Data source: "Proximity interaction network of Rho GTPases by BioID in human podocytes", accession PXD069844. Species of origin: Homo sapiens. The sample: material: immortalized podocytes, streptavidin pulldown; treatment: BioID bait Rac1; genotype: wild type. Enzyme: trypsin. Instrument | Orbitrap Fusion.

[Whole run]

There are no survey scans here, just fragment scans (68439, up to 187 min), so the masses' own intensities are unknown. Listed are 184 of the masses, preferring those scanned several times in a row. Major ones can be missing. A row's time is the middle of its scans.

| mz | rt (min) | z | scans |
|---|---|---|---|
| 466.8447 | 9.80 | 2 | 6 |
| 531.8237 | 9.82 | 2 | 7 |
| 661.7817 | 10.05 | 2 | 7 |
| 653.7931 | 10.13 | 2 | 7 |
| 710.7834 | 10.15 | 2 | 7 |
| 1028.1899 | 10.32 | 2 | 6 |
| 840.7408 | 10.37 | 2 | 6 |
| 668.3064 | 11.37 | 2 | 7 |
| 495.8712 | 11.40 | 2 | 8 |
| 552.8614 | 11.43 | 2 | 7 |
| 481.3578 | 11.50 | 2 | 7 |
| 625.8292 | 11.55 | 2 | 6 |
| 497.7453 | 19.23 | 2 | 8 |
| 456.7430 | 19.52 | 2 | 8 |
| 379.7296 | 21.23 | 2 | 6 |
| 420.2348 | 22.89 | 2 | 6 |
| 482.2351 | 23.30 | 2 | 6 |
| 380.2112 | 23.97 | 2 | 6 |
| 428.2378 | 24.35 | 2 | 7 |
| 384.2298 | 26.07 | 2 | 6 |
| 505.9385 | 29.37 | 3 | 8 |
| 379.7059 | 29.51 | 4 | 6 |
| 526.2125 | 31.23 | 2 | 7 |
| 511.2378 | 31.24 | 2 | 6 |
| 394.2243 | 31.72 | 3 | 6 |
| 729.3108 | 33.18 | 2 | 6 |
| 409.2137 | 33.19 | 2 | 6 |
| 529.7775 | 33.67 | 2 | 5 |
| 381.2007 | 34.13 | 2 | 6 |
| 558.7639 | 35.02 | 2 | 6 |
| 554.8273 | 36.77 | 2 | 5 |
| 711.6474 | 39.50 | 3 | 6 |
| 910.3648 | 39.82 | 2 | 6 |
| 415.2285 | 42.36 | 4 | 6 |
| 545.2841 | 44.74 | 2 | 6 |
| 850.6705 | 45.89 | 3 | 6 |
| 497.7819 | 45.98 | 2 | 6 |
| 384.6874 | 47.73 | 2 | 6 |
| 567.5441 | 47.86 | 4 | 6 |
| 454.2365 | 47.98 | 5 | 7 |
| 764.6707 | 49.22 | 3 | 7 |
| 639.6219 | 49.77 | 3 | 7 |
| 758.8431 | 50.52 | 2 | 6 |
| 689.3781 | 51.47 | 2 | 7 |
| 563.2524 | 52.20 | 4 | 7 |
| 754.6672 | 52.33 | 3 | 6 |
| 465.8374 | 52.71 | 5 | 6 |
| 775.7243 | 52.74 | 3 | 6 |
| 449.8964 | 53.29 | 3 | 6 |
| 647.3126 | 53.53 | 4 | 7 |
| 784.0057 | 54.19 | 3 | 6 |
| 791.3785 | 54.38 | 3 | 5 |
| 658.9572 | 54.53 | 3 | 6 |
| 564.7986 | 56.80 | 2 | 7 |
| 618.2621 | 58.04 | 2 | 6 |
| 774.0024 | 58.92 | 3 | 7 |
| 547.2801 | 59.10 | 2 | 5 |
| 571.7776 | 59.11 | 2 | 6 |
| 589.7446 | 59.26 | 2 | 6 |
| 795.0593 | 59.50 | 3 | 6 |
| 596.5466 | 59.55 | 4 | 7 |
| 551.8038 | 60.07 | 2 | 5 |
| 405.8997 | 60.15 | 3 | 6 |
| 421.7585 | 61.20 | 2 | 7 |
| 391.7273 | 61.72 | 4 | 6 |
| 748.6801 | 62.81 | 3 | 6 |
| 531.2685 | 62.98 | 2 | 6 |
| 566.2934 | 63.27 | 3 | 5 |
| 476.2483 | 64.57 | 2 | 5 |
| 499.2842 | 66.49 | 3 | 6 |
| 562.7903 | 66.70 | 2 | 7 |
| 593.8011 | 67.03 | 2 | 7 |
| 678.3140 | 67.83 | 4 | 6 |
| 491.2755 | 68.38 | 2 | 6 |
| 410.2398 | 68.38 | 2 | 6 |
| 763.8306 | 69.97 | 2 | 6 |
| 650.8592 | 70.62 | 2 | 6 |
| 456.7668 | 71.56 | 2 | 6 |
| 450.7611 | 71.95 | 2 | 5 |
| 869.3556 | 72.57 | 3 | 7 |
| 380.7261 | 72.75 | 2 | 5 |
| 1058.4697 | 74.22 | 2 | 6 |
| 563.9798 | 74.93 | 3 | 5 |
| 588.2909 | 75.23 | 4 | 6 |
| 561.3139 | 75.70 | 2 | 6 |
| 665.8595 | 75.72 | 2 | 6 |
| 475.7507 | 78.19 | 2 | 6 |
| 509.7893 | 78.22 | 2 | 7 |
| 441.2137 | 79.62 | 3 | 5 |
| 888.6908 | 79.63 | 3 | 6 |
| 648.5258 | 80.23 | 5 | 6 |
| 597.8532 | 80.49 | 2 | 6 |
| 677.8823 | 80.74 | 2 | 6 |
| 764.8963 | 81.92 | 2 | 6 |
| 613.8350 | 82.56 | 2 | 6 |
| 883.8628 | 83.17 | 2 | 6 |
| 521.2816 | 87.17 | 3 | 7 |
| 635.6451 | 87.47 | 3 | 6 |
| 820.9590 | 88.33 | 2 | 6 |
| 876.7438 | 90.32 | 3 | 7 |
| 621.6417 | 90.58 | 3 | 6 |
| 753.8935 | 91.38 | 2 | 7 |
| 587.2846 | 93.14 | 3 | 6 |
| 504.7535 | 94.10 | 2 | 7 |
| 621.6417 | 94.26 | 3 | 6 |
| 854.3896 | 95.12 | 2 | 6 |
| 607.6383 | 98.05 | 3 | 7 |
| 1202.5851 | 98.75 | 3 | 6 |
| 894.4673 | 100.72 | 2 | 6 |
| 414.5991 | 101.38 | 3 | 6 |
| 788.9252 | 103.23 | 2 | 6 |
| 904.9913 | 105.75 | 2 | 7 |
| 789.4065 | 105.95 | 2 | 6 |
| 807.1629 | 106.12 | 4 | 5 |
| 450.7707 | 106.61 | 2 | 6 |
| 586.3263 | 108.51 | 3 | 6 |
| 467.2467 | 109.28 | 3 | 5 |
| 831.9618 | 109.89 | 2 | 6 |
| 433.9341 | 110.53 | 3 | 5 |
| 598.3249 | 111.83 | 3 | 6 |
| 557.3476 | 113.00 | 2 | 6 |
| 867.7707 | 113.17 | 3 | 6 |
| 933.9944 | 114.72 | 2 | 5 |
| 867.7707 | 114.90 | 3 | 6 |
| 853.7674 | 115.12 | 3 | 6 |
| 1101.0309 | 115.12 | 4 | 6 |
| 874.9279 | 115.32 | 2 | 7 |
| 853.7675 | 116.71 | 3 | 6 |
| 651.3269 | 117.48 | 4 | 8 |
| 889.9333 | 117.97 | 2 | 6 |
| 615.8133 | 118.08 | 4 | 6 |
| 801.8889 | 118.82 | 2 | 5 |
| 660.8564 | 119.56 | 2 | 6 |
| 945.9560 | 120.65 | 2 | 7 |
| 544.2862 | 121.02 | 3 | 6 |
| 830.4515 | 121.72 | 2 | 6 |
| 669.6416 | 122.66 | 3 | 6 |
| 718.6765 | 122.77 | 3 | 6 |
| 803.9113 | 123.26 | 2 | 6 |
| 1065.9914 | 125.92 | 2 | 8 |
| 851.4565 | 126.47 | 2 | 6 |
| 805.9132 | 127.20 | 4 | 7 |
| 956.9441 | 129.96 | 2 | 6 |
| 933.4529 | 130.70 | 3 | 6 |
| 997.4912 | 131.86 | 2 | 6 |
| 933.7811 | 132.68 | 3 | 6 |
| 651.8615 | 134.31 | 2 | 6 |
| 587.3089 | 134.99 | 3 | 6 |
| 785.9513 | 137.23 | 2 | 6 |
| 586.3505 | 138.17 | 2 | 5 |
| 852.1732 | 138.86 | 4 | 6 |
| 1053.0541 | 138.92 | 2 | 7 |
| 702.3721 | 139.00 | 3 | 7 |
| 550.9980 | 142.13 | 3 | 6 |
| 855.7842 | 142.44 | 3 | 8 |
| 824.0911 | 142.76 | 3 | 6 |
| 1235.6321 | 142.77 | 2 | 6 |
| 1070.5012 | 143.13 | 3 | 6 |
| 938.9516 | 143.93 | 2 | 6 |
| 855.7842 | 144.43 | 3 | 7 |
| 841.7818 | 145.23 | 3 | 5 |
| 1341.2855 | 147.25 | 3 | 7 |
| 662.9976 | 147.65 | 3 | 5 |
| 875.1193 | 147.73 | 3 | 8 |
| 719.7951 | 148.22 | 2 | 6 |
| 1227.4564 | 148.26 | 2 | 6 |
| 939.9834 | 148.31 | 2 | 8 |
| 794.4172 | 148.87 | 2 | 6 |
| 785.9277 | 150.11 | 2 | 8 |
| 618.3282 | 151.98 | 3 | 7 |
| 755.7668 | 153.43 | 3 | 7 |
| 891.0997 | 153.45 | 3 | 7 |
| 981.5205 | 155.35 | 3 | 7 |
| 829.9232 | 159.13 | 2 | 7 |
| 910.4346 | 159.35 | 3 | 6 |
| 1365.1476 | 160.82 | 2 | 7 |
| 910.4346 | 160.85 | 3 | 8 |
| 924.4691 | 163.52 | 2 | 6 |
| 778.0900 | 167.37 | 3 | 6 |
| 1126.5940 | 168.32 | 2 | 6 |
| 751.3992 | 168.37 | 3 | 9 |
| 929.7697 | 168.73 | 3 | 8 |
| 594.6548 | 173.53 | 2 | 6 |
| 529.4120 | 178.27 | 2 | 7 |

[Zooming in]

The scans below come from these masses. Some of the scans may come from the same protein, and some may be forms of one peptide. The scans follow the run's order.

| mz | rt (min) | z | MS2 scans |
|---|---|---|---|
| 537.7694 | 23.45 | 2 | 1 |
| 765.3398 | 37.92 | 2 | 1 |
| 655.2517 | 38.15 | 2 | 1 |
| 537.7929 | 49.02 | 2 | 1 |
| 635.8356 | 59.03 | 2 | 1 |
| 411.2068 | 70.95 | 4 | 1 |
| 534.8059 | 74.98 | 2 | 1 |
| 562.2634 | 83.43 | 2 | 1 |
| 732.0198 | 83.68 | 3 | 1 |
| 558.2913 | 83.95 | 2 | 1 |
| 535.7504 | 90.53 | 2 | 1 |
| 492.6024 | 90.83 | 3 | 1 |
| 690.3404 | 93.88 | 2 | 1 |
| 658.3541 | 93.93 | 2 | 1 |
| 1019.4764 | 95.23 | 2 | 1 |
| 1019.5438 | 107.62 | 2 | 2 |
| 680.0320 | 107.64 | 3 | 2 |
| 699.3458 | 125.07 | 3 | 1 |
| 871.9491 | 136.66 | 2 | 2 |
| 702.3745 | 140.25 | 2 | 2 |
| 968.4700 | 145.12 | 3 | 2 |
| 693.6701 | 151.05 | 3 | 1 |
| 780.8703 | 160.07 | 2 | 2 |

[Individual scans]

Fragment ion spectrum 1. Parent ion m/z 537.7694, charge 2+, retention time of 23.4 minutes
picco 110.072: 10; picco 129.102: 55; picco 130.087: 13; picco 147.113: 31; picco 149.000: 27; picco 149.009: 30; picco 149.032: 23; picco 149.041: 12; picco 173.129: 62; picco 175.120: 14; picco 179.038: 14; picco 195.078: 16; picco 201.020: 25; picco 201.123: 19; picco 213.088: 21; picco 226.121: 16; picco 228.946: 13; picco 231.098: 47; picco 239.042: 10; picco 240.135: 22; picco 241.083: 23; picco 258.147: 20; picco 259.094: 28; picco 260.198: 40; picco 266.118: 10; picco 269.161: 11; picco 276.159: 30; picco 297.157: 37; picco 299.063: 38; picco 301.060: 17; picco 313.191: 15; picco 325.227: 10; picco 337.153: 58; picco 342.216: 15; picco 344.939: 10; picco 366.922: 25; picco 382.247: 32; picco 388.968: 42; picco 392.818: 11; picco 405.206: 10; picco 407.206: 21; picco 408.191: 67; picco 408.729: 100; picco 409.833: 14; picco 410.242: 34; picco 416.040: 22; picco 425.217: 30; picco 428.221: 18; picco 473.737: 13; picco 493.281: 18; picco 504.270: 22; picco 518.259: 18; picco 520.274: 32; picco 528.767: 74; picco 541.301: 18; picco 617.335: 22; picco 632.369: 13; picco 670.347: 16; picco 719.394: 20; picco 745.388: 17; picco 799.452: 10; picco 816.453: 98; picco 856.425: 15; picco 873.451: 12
Proposed sequence: EEPSKVEEK [confident]
Ion assignments: 147.113 y1 | 276.159 y2 | 405.206 y3 | 504.270 y4 | 632.369 y5 | 719.394 y6 | 816.453 y7 | 408.729 y7(2+) | 259.094 b2 | 670.347 b6 | 129.102 y1-H2O | 130.087 y1-NH3 | 258.147 y2-H2O | 241.083 b2-H2O | 231.098 a2 | 528.767 parent-H2O(2+) | 313.191 internal PSK | 541.301 internal PSKVE

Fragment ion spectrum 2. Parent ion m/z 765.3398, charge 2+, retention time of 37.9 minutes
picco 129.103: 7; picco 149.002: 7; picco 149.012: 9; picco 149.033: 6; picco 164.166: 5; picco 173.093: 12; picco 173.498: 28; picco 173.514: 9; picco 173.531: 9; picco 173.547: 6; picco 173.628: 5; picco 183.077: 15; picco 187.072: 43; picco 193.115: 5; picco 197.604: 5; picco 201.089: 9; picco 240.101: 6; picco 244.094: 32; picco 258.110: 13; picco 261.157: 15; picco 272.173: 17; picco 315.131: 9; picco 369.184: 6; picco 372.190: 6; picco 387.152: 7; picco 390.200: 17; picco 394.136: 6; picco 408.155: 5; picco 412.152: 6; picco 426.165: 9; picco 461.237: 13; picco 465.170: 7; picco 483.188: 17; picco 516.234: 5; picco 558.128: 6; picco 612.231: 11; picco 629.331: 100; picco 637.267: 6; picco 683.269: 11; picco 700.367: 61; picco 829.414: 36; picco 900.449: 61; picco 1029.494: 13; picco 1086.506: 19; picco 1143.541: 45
Proposed sequence: EAGEGGEAEAPAAEGGK [confident]
Ion assignments: 261.157 y3 | 390.200 y4 | 461.237 y5 | 629.331 y7 | 700.367 y8 | 829.414 y9 | 900.449 y10 | 1029.494 y11 | 1086.506 y12 | 1143.541 y13 | 201.089 b2 | 258.110 b3 | 387.152 b4 | 129.103 y1-H2O | 372.190 y4-H2O | 183.077 b2-H2O | 240.101 b3-H2O | 426.165 b5-H2O | 483.188 b6-H2O | 612.231 b7-H2O | 683.269 b8-H2O | 173.093 a2 | 187.072 internal GE | 244.094 internal GEG | 315.131 internal AGEG

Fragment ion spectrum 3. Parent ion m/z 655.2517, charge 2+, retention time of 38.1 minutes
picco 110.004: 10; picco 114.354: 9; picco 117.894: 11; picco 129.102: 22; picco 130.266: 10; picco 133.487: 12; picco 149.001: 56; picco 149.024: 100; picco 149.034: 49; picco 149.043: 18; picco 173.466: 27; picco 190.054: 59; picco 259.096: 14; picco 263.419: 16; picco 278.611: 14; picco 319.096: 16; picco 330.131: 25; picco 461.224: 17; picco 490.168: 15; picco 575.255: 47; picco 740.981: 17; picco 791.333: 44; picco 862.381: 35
Proposed sequence: (+42.01)-M(+15.99)EEASEGGGNDR [fairly confident]
Ion assignments: 575.255 y6 | 791.333 y8 | 862.381 y9 | 190.054 b1 | 319.096 b2 | 330.131 internal EEA

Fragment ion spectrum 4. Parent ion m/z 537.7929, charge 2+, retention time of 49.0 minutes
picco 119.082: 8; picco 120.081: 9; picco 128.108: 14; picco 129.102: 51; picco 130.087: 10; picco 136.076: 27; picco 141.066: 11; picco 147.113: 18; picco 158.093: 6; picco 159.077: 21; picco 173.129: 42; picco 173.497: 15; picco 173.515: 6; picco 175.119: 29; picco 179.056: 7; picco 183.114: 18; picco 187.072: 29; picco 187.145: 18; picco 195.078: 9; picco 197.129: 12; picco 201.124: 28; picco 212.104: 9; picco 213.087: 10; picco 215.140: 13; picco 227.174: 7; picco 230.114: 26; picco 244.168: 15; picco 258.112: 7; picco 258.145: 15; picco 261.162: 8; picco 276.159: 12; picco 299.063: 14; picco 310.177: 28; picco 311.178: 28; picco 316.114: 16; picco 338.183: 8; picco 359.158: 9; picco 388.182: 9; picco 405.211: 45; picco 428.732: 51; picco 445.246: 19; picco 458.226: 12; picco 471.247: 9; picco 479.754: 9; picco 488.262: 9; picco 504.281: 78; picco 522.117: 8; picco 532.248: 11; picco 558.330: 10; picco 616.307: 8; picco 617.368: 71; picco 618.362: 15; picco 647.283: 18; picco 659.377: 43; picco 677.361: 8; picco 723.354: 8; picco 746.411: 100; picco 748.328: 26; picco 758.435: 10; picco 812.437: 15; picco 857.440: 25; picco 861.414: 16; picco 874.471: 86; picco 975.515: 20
Proposed sequence: VTQEIVTER [confident]
Ion assignments: 175.119 y1 | 405.211 y3 | 504.281 y4 | 617.368 y5 | 746.411 y6 | 874.471 y7 | 975.515 y8 | 488.262 y8(2+) | 201.124 b2 | 458.226 b4 | 158.093 y1-NH3 | 388.182 y3-NH3 | 857.440 y7-NH3 | 428.732 y7-H2O(2+) | 479.754 y8-NH3(2+) | 183.114 b2-H2O | 311.178 b3-H2O | 173.129 a2 | 212.104 internal TQ-H2O | 230.114 internal TQ | 258.112 internal QE | 359.158 internal TQE

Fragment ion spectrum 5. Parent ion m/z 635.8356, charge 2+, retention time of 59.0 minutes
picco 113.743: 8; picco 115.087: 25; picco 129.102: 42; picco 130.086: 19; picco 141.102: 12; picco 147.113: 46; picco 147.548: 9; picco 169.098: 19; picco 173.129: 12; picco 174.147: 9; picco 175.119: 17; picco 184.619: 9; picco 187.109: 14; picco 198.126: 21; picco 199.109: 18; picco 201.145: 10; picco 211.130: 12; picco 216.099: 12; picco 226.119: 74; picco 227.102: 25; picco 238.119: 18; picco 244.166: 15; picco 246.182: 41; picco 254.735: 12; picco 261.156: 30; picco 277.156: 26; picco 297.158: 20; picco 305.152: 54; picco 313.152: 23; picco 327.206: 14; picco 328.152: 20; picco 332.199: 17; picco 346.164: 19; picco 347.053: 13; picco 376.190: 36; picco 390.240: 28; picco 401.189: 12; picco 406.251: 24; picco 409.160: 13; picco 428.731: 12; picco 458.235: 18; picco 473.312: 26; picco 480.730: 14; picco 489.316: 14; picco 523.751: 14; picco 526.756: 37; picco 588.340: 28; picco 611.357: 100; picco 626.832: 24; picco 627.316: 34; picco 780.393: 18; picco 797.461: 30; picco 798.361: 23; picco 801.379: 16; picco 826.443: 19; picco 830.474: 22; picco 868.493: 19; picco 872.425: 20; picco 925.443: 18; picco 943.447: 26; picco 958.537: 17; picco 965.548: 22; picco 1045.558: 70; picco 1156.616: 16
Proposed sequence: PQSQELDVQVK [confident]
Ion assignments: 147.113 y1 | 246.182 y2 | 473.312 y4 | 588.340 y5 | 830.474 y7 | 958.537 y8 | 1045.558 y9 | 226.119 b2 | 313.152 b3 | 798.361 b7 | 129.102 y1-H2O | 130.086 y1-NH3 | 198.126 a2 | 626.832 parent-H2O(2+) | 627.316 parent-NH3(2+) | 327.206 internal VQV

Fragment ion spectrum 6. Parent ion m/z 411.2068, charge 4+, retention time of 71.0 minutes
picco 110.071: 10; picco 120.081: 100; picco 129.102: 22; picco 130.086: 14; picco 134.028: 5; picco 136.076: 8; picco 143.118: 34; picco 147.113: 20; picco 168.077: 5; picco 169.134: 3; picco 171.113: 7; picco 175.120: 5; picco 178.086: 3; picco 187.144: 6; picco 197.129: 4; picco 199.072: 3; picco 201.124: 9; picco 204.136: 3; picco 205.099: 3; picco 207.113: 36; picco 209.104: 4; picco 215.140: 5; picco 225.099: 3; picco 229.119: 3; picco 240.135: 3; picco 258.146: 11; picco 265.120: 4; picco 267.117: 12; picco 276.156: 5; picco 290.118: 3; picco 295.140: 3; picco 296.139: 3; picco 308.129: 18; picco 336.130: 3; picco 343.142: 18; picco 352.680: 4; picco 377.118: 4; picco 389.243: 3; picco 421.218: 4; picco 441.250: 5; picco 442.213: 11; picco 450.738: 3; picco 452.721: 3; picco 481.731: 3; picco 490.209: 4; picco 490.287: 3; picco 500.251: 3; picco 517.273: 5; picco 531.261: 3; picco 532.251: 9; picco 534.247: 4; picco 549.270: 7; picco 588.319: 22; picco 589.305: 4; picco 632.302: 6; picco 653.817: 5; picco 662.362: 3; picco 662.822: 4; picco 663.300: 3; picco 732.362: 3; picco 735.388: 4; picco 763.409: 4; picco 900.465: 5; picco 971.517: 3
Proposed sequence: FGLESHAHTIQIC(+58.01)K [confident]
Ion assignments: 147.113 y1 | 308.129 y2 | 421.218 y3 | 549.270 y4 | 662.362 y5 | 763.409 y6 | 900.465 y7 | 450.738 y7(2+) | 971.517 y8 | 662.822 y11(2+) | 442.213 y11(3+) | 205.099 b2 | 534.247 b5 | 129.102 y1-H2O | 130.086 y1-NH3 | 290.118 y2-H2O | 531.261 y4-H2O | 532.251 y4-NH3 | 589.305 y10-H2O(2+) | 653.817 y11-H2O(2+) | 481.731 b9-H2O(2+) | 143.118 internal GL-CO | 171.113 internal GL | 187.144 internal TI-CO | 197.129 internal TI-H2O | 209.104 internal HA | 215.140 internal TI | 225.099 internal SH | 296.139 internal SHA | 110.071 Imm-H | 120.081 Imm-F

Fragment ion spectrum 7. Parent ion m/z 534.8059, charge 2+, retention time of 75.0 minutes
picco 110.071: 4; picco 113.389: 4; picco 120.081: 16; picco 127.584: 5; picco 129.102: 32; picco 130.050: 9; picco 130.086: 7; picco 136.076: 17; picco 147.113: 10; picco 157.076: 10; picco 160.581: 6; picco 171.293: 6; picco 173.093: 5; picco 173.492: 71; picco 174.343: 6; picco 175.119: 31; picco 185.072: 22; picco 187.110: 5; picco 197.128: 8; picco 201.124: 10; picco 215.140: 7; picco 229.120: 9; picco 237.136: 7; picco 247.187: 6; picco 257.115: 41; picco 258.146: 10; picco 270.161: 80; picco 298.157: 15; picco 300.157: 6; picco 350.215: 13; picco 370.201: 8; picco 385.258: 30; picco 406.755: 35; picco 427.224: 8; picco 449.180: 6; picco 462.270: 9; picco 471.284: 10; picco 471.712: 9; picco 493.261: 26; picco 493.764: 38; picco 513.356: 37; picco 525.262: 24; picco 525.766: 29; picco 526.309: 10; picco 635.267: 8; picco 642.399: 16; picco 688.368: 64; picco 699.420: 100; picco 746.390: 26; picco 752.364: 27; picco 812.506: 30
Proposed sequence: (+27.99)-VELGEKPLR [fairly confident]
Ion assignments: 175.119 y1 | 385.258 y3 | 513.356 y4 | 642.399 y5 | 699.420 y6 | 350.215 y6(2+) | 812.506 y7 | 406.755 y7(2+) | 471.284 y8(2+) | 257.115 b2 | 370.201 b3 | 427.224 b4 | 462.270 y8-H2O(2+) | 229.120 a2 | 300.157 internal ELG

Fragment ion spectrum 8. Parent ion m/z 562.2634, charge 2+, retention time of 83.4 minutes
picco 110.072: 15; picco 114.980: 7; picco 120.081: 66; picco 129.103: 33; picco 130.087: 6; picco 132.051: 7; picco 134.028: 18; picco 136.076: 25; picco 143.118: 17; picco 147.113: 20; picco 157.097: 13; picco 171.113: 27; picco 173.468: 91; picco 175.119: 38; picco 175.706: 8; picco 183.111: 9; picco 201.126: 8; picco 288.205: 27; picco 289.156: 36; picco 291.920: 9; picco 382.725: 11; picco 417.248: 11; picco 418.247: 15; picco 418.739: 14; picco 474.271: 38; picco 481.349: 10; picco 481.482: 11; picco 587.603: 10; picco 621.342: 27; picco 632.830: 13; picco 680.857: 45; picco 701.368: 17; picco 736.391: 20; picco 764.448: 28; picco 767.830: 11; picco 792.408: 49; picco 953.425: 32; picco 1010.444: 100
Proposed sequence: IGC(+58.01)GNFGELR [confident]
Ion assignments: 175.119 y1 | 288.205 y2 | 417.248 y3 | 474.271 y4 | 621.342 y5 | 792.408 y7 | 953.425 y8 | 1010.444 y9 | 171.113 b2 | 143.118 a2 | 120.081 Imm-F

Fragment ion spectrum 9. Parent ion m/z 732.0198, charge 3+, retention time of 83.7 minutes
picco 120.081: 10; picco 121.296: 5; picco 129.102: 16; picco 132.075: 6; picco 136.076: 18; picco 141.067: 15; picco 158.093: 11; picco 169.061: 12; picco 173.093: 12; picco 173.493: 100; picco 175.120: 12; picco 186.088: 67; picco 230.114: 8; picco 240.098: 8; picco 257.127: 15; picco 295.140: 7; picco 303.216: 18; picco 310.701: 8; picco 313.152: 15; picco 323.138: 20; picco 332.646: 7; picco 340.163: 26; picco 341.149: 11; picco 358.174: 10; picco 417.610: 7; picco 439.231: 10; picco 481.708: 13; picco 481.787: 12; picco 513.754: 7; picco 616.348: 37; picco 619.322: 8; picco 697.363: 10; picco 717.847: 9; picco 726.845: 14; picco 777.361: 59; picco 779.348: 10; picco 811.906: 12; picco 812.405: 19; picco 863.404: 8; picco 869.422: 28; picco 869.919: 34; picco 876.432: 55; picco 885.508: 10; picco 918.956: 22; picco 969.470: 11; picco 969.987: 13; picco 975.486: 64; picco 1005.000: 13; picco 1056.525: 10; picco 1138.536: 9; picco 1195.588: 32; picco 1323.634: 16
Proposed sequence: ANATVDGLEQGYVVC(+58.01)PSEKR [confident]
Ion assignments: 175.120 y1 | 303.216 y2 | 616.348 y5 | 777.361 y6 | 876.432 y7 | 975.486 y8 | 1138.536 y9 | 1195.588 y10 | 1323.634 y11 | 726.845 y12(2+) | 811.906 y14(2+) | 869.422 y15(2+) | 918.956 y16(2+) | 969.470 y17(2+) | 1005.000 y18(2+) | 186.088 b2 | 257.127 b3 | 358.174 b4 | 717.847 y12-H2O(2+) | 169.061 b2-NH3 | 240.098 b3-NH3 | 340.163 b4-H2O | 341.149 b4-NH3 | 439.231 b5-H2O | 158.093 a2 | 173.093 internal AT | 136.076 Imm-Y | 812.405 y14(2+) 13C | 869.919 y15(2+) 13C

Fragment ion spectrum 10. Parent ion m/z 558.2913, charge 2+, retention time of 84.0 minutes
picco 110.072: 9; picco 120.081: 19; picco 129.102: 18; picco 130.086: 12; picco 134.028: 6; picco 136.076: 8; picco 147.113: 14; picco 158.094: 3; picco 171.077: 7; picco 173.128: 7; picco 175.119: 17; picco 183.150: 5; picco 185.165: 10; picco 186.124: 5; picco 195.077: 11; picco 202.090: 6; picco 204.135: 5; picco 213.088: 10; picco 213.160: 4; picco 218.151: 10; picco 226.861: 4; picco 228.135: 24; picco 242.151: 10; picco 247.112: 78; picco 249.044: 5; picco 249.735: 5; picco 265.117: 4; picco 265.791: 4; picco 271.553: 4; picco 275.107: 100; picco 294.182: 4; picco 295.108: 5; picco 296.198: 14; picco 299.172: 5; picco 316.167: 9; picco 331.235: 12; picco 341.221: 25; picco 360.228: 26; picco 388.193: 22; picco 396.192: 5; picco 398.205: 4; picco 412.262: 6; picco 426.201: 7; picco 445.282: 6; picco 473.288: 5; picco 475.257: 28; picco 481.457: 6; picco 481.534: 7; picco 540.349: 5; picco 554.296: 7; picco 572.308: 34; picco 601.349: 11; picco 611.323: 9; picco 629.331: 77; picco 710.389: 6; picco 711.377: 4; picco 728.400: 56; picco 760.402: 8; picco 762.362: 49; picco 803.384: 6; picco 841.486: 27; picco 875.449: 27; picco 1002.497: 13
Proposed sequence: IC(+58.01)IVGPN(+0.98)GVGK [confident]
Ion assignments: 147.113 y1 | 204.135 y2 | 360.228 y4 | 475.257 y5 | 572.308 y6 | 629.331 y7 | 728.400 y8 | 841.486 y9 | 1002.497 y10 | 275.107 b2 | 388.193 b3 | 129.102 y1-H2O | 130.086 y1-NH3 | 186.124 y2-H2O | 711.377 y8-NH3 | 247.112 a2 | 185.165 internal IV-CO | 213.088 internal PN(+0.98) | 213.160 internal IV | 426.201 internal PN(+0.98)GVG

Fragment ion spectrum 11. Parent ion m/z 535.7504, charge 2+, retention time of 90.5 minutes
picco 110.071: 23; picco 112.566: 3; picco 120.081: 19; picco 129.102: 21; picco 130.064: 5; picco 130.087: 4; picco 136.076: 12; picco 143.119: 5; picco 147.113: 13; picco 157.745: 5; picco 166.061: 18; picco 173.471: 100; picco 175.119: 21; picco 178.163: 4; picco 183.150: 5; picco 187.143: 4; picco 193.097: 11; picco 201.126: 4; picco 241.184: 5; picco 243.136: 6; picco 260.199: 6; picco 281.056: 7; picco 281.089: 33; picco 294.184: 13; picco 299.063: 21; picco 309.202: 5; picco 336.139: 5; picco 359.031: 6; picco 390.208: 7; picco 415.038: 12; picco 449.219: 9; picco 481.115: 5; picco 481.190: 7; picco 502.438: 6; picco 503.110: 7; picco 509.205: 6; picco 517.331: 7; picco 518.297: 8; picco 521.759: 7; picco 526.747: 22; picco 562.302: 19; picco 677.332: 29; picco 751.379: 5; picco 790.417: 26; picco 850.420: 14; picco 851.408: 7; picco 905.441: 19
Proposed sequence: (+27.99)-HDLDLIC(+58.01)R [fairly confident]
Ion assignments: 175.119 y1 | 336.139 y2 | 449.219 y3 | 562.302 y4 | 677.332 y5 | 790.417 y6 | 905.441 y7 | 166.061 b1 | 281.089 b2 | 509.205 b4 | 526.747 parent-H2O(2+) | 110.071 Imm-H

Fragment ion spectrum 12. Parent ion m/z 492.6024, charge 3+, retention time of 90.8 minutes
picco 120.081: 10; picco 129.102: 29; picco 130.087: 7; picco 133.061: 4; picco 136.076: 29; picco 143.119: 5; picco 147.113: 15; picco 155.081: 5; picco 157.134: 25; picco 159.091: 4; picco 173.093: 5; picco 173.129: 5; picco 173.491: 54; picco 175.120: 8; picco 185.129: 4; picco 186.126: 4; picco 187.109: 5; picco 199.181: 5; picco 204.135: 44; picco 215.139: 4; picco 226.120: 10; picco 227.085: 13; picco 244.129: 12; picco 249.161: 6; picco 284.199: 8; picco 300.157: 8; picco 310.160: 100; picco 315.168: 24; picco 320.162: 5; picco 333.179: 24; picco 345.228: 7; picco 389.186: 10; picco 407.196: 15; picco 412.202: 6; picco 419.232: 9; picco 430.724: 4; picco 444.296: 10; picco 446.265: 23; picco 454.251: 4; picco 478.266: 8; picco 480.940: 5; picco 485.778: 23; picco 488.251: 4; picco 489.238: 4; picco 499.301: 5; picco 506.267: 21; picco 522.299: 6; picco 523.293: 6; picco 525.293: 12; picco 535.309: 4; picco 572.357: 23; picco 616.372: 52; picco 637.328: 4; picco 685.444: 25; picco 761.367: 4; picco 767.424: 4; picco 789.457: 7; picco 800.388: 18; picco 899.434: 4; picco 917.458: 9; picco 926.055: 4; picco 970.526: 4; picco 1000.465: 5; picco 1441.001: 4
Proposed sequence: DKYVK(+226.08)GLIEGK [fairly confident]
Ion assignments: 147.113 y1 | 204.135 y2 | 333.179 y3 | 446.265 y4 | 616.372 y6 | 970.526 y7 | 485.778 y7(2+) | 535.309 y8(2+) | 244.129 b2 | 407.196 b3 | 506.267 b4 | 430.724 b5(2+) | 917.458 b6 | 129.102 y1-H2O | 130.087 y1-NH3 | 186.126 y2-H2O | 187.109 y2-NH3 | 315.168 y3-H2O | 226.120 b2-H2O | 389.186 b3-H2O | 488.251 b4-H2O | 489.238 b4-NH3 | 899.434 b6-H2O | 478.266 a4 | 284.199 internal GLI | 300.157 internal IEG | 412.202 internal K(+226.08)G | 454.251 internal VK(+226.08) | 525.293 internal K(+226.08)GL | 136.076 Imm-Y

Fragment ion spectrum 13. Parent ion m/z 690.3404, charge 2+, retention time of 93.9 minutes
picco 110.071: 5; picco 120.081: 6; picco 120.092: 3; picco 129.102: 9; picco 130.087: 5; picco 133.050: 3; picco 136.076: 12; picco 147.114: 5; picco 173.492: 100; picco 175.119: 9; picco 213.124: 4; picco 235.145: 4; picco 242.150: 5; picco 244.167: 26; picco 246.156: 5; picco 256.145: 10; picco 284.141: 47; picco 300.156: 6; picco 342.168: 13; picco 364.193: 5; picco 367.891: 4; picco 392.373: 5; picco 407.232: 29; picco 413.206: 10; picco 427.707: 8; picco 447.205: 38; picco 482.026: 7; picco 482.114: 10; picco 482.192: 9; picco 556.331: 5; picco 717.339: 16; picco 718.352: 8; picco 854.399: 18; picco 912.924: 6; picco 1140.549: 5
Proposed sequence: (+42.01)-AVEALHC(+58.01)GLNPR [confident]
Ion assignments: 175.119 y1 | 556.331 y5 | 717.339 y6 | 854.399 y7 | 427.707 y7(2+) | 213.124 b2 | 342.168 b3 | 413.206 b4 | 110.071 Imm-H

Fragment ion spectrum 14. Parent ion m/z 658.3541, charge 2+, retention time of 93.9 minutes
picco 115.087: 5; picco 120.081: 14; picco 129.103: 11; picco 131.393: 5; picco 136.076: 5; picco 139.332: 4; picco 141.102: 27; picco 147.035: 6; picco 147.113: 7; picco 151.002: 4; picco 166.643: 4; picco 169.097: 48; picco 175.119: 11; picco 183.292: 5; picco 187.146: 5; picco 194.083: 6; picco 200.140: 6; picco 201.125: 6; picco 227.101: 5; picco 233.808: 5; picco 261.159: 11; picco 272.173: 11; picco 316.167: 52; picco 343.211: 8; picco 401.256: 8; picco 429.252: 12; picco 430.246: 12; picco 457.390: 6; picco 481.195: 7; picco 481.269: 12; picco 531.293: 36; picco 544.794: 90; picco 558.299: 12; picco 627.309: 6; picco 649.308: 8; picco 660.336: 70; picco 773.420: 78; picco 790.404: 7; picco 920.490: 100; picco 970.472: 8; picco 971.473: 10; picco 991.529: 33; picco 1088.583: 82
Proposed sequence: unassigned

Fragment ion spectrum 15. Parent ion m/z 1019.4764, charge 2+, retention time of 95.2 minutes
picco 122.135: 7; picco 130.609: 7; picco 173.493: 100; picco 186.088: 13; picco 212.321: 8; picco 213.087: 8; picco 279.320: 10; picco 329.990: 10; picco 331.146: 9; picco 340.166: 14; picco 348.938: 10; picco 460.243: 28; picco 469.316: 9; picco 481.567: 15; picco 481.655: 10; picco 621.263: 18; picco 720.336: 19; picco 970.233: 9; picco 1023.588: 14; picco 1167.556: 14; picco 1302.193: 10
Against scan 9, the neutral mass is about 156.10 Da lighter. The peaks in common include that scan's b2. Moved by the same mass: that scan's y5 to 460.243 (y4 here), y6 to 621.263 (y5 here), y7 to 720.336 (y6 here), y11 to 1167.556 (y10 here).
Proposed sequence: ANATVDGLEQGYVVC(+58.01)PSEK [fairly confident]
Ion assignments: 460.243 y4 | 621.263 y5 | 720.336 y6 | 1167.556 y10 | 186.088 b2 | 340.166 b4-H2O

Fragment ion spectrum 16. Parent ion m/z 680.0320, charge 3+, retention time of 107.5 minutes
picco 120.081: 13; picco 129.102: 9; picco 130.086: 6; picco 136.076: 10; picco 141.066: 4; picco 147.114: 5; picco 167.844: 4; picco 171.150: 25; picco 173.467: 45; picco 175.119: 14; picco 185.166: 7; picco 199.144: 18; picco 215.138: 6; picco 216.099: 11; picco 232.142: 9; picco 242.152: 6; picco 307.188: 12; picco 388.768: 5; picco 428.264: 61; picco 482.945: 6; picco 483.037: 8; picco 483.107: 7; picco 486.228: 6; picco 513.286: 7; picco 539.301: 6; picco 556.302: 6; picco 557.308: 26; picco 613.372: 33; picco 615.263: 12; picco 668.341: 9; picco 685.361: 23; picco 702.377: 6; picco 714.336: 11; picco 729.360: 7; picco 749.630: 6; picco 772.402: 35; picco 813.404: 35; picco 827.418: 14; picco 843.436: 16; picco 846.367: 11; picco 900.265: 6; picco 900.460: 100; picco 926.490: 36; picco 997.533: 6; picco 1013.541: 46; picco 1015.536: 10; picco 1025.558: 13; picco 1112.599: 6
Proposed sequence: VVIEDEQLVLGASQEPVGR [confident]
Ion assignments: 175.119 y1 | 232.142 y2 | 428.264 y4 | 557.308 y5 | 685.361 y6 | 772.402 y7 | 843.436 y8 | 900.460 y9 | 1013.541 y10 | 199.144 b2 | 556.302 b5 | 813.404 b7 | 926.490 b8 | 1025.558 b9 | 539.301 y5-H2O | 668.341 y6-NH3 | 171.150 a2 | 216.099 internal SQ | 242.152 internal QL

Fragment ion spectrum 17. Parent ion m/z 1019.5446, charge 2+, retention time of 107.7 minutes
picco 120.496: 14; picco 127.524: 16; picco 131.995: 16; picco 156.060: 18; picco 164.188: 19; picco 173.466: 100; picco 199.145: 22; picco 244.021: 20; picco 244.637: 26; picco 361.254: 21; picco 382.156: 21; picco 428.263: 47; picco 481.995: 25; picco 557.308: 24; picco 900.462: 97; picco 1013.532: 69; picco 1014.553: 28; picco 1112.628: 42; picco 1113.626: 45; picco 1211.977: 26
The same neutral mass as scan 16, in a different charge state and at about the same time. The peaks in common include scan 16's b2, y4, y5, y9 and y10.
Proposed sequence: VVIEDEQLVLGASQEPVGR [fairly confident]
Ion assignments: 428.263 y4 | 557.308 y5 | 900.462 y9 | 1013.532 y10 | 1112.628 y11 | 199.145 b2 | 1113.626 y11 13C

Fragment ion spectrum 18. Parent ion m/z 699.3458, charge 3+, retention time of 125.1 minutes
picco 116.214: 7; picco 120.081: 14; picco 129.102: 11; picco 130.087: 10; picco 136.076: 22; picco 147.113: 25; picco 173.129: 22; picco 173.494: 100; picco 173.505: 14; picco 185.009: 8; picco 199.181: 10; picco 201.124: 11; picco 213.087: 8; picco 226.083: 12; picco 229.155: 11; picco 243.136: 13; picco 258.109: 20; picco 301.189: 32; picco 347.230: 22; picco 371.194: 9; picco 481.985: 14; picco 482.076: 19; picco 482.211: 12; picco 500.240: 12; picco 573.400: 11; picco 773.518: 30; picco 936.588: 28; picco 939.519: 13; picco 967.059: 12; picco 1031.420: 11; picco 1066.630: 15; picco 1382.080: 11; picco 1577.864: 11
Proposed sequence: QEIEC(+58.01)QNQEYSLLLSIK [confident]
Ion assignments: 147.113 y1 | 347.230 y3 | 573.400 y5 | 773.518 y7 | 936.588 y8 | 258.109 b2 | 371.194 b3 | 500.240 b4 | 1031.420 b8 | 129.102 y1-H2O | 130.087 y1-NH3 | 136.076 Imm-Y

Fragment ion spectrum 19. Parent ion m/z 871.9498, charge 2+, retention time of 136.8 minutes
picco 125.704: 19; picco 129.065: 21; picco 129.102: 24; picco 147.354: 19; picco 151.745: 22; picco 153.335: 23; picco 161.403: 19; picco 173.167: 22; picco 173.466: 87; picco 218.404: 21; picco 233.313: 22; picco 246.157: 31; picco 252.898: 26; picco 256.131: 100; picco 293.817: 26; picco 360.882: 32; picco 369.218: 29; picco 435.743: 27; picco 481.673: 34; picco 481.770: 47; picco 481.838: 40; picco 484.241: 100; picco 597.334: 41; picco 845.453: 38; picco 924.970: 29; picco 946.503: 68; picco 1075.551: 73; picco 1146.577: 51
Proposed sequence: (+27.99)-VQLDLAETDLSQGVAR [fairly confident]
Ion assignments: 246.157 y2 | 845.453 y8 | 946.503 y9 | 1075.551 y10 | 1146.577 y11 | 256.131 b2 | 369.218 b3 | 484.241 b4 | 597.334 b5

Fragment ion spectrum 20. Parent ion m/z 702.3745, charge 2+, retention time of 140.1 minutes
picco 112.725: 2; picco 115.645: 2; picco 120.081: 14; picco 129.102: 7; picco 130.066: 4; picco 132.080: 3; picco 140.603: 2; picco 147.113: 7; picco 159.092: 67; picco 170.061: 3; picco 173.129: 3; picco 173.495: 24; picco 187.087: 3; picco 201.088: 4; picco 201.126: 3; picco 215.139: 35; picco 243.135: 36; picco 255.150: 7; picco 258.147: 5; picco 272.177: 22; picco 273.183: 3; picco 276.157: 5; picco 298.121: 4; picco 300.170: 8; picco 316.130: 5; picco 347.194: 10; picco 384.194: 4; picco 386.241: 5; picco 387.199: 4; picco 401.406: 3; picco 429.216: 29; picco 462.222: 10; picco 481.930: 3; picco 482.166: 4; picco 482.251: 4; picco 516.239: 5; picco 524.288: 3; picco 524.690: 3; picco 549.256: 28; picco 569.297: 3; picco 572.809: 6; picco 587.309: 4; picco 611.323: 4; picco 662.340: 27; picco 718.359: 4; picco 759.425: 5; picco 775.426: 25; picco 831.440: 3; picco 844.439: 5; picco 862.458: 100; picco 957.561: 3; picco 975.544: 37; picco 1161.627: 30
Proposed sequence: LEWLSLLSDAEK [confident]
Ion assignments: 147.113 y1 | 276.157 y2 | 347.194 y3 | 462.222 y4 | 549.256 y5 | 662.340 y6 | 775.426 y7 | 862.458 y8 | 975.544 y9 | 1161.627 y10 | 243.135 b2 | 429.216 b3 | 129.102 y1-H2O | 258.147 y2-H2O | 844.439 y8-H2O | 572.809 y10-NH3(2+) | 524.288 b4-H2O | 611.323 b5-H2O | 215.139 a2 | 173.129 internal LS-CO | 201.088 internal AE | 201.126 internal LS | 272.177 internal WL-CO | 298.121 internal EW-H2O | 300.170 internal WL | 316.130 internal EW | 159.092 Imm-W

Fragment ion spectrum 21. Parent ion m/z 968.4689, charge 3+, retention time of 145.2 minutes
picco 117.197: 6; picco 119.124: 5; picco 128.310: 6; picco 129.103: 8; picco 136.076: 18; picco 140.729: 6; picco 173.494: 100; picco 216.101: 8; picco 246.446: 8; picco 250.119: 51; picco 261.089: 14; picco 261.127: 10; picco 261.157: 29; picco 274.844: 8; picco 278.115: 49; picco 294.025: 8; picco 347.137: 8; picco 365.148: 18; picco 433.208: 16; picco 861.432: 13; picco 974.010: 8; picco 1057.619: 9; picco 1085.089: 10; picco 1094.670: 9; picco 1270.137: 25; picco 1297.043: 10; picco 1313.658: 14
Proposed sequence: NYSPYYNTIDDLKDQIVDLTVGN(+0.98)NK [tentative]
Ion assignments: 261.157 y2 | 433.208 y4 | 861.432 y8 | 1270.137 y22(2+) | 1313.658 y23(2+) | 278.115 b2 | 365.148 b3 | 129.103 y1-H2O | 261.089 b2-NH3 | 347.137 b3-H2O | 250.119 a2 | 216.101 internal NT | 261.127 internal PY | 136.076 Imm-Y

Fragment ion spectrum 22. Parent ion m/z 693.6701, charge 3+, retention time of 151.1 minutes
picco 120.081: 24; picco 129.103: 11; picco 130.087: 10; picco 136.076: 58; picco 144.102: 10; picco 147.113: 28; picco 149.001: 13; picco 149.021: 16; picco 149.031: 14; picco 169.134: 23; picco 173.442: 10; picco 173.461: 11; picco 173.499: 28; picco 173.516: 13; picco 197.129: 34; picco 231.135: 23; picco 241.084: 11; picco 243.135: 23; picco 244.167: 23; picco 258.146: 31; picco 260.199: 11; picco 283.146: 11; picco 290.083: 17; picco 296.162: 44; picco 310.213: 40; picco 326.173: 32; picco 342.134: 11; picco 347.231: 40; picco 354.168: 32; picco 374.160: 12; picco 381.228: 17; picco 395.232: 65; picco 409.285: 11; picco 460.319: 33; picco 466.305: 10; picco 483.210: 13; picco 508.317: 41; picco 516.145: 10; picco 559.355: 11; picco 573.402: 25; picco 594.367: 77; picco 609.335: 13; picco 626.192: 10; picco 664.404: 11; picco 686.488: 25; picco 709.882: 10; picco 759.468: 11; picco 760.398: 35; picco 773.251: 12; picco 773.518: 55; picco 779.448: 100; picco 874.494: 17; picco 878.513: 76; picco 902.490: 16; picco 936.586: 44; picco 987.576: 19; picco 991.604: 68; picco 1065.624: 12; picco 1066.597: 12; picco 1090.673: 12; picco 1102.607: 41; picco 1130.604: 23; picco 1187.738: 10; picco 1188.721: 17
Relative to scan 18, the neutral mass is about 17.03 Da lighter. Shared peaks include that scan's y1, y3, y5, y7 and y8. Moved by the same mass: that scan's b2 to 241.084, b3 to 354.168, b4 to 483.210.
Proposed sequence: (-17.03)-QEIEC(+58.01)QNQEYSLLLSIK [confident]
Ion assignments: 147.113 y1 | 260.199 y2 | 347.231 y3 | 460.319 y4 | 573.402 y5 | 686.488 y6 | 773.518 y7 | 936.586 y8 | 1065.624 y9 | 241.084 b2 | 354.168 b3 | 483.210 b4 | 129.103 y1-H2O | 130.087 y1-NH3 | 709.882 y12-NH3(2+) | 326.173 a3 | 136.076 Imm-Y

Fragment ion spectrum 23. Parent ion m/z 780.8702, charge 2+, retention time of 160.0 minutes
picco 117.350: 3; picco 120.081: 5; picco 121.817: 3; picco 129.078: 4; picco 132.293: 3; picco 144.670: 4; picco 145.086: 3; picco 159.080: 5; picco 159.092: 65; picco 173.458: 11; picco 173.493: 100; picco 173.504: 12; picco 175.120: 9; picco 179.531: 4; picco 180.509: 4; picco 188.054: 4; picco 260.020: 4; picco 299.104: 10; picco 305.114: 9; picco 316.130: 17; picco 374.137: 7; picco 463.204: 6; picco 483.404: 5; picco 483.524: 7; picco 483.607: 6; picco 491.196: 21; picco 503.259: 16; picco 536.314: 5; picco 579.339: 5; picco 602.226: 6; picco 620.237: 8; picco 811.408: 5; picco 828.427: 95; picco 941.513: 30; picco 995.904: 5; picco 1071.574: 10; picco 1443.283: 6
Proposed sequence: (+27.99)-FEWELPLDEAQR [fairly confident]
Ion assignments: 175.120 y1 | 503.259 y4 | 828.427 y7 | 941.513 y8 | 305.114 b2 | 491.196 b3 | 620.237 b4 | 811.408 y7-NH3 | 602.226 b4-H2O | 463.204 a3 | 316.130 internal EW | 120.081 Imm-F | 159.092 Imm-W

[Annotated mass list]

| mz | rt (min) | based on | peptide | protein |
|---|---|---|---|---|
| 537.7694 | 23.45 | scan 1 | EEPSKVEEK | MARCKS |
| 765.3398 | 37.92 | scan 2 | EAGEGGEAEAPAAEGGK | MARCKS |
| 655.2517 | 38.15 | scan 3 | (+42.01)-M(+15.99)EEASEGGGNDR | VAMP8 |
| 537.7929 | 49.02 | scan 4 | VTQEIVTER | DSG2 |
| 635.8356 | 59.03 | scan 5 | PQSQELDVQVK | ESYT1 |
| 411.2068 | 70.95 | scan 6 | FGLESHAHTIQIC(+58.01)K | ABCF1 |
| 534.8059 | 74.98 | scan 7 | (+27.99)-VELGEKPLR | ESYT1 |
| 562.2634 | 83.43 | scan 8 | IGC(+58.01)GNFGELR | CSNK1G3 (or a close relative) |
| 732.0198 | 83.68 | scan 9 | ANATVDGLEQGYVVC(+58.01)PSEKR | DDX18 |
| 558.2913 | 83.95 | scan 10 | IC(+58.01)IVGPN(+0.98)GVGK | ABCF1 |
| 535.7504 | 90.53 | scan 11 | (+27.99)-HDLDLIC(+58.01)R | PPP1CB (or a close relative) |
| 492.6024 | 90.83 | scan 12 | DKYVK(+226.08)GLIEGK | ESYT1 |
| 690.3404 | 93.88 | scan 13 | (+42.01)-AVEALHC(+58.01)GLNPR | SAMD12 |
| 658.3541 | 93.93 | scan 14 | unknown | - |
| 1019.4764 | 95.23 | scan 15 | ANATVDGLEQGYVVC(+58.01)PSEK | DDX18 |
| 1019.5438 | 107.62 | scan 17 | VVIEDEQLVLGASQEPVGR | TWF2 |
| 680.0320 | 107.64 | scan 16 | VVIEDEQLVLGASQEPVGR | TWF2 |
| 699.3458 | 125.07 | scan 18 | QEIEC(+58.01)QNQEYSLLLSIK | KRT9 (or a close relative), a contaminant |
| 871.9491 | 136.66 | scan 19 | (+27.99)-VQLDLAETDLSQGVAR | ESYT1 |
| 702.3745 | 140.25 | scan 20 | LEWLSLLSDAEK | ESYT1 |
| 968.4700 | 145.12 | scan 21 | NYSPYYNTIDDLKDQIVDLTVGN(+0.98)NK (uncertain) | KRT9 (or a close relative), a contaminant, if the peptide is right |
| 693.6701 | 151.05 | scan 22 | (-17.03)-QEIEC(+58.01)QNQEYSLLLSIK | KRT9 (or a close relative), a contaminant |
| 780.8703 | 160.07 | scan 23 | (+27.99)-FEWELPLDEAQR | ESYT1 |

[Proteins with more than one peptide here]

- Scans 1 and 2: 2 peptides of Myristoylated alanine-rich C-kinase substrate (MARCKS, P29966). These scans cover residues 177-193 and 259-267 of its 332 residues.
- Scans 5, 7, 12, 19, 20 and 23: 6 peptides of Extended synaptotagmin-1 (ESYT1, Q9BSJ8). These scans cover residues 184-192, 345-355, 446-457, 536-546, 1041-1052 and 1076-1091 of its 1104 residues.
- Scans 6 and 10: 2 peptides of ATP-binding cassette sub-family F member 1 (ABCF1, Q8NE71). These scans cover residues 654-664 and 729-742 of its 845 residues.
- Scans 9 and 15: 2 peptides of ATP-dependent RNA helicase DDX18 (DDX18, Q9NVP1). These scans cover residues 393-412 of its 670 residues.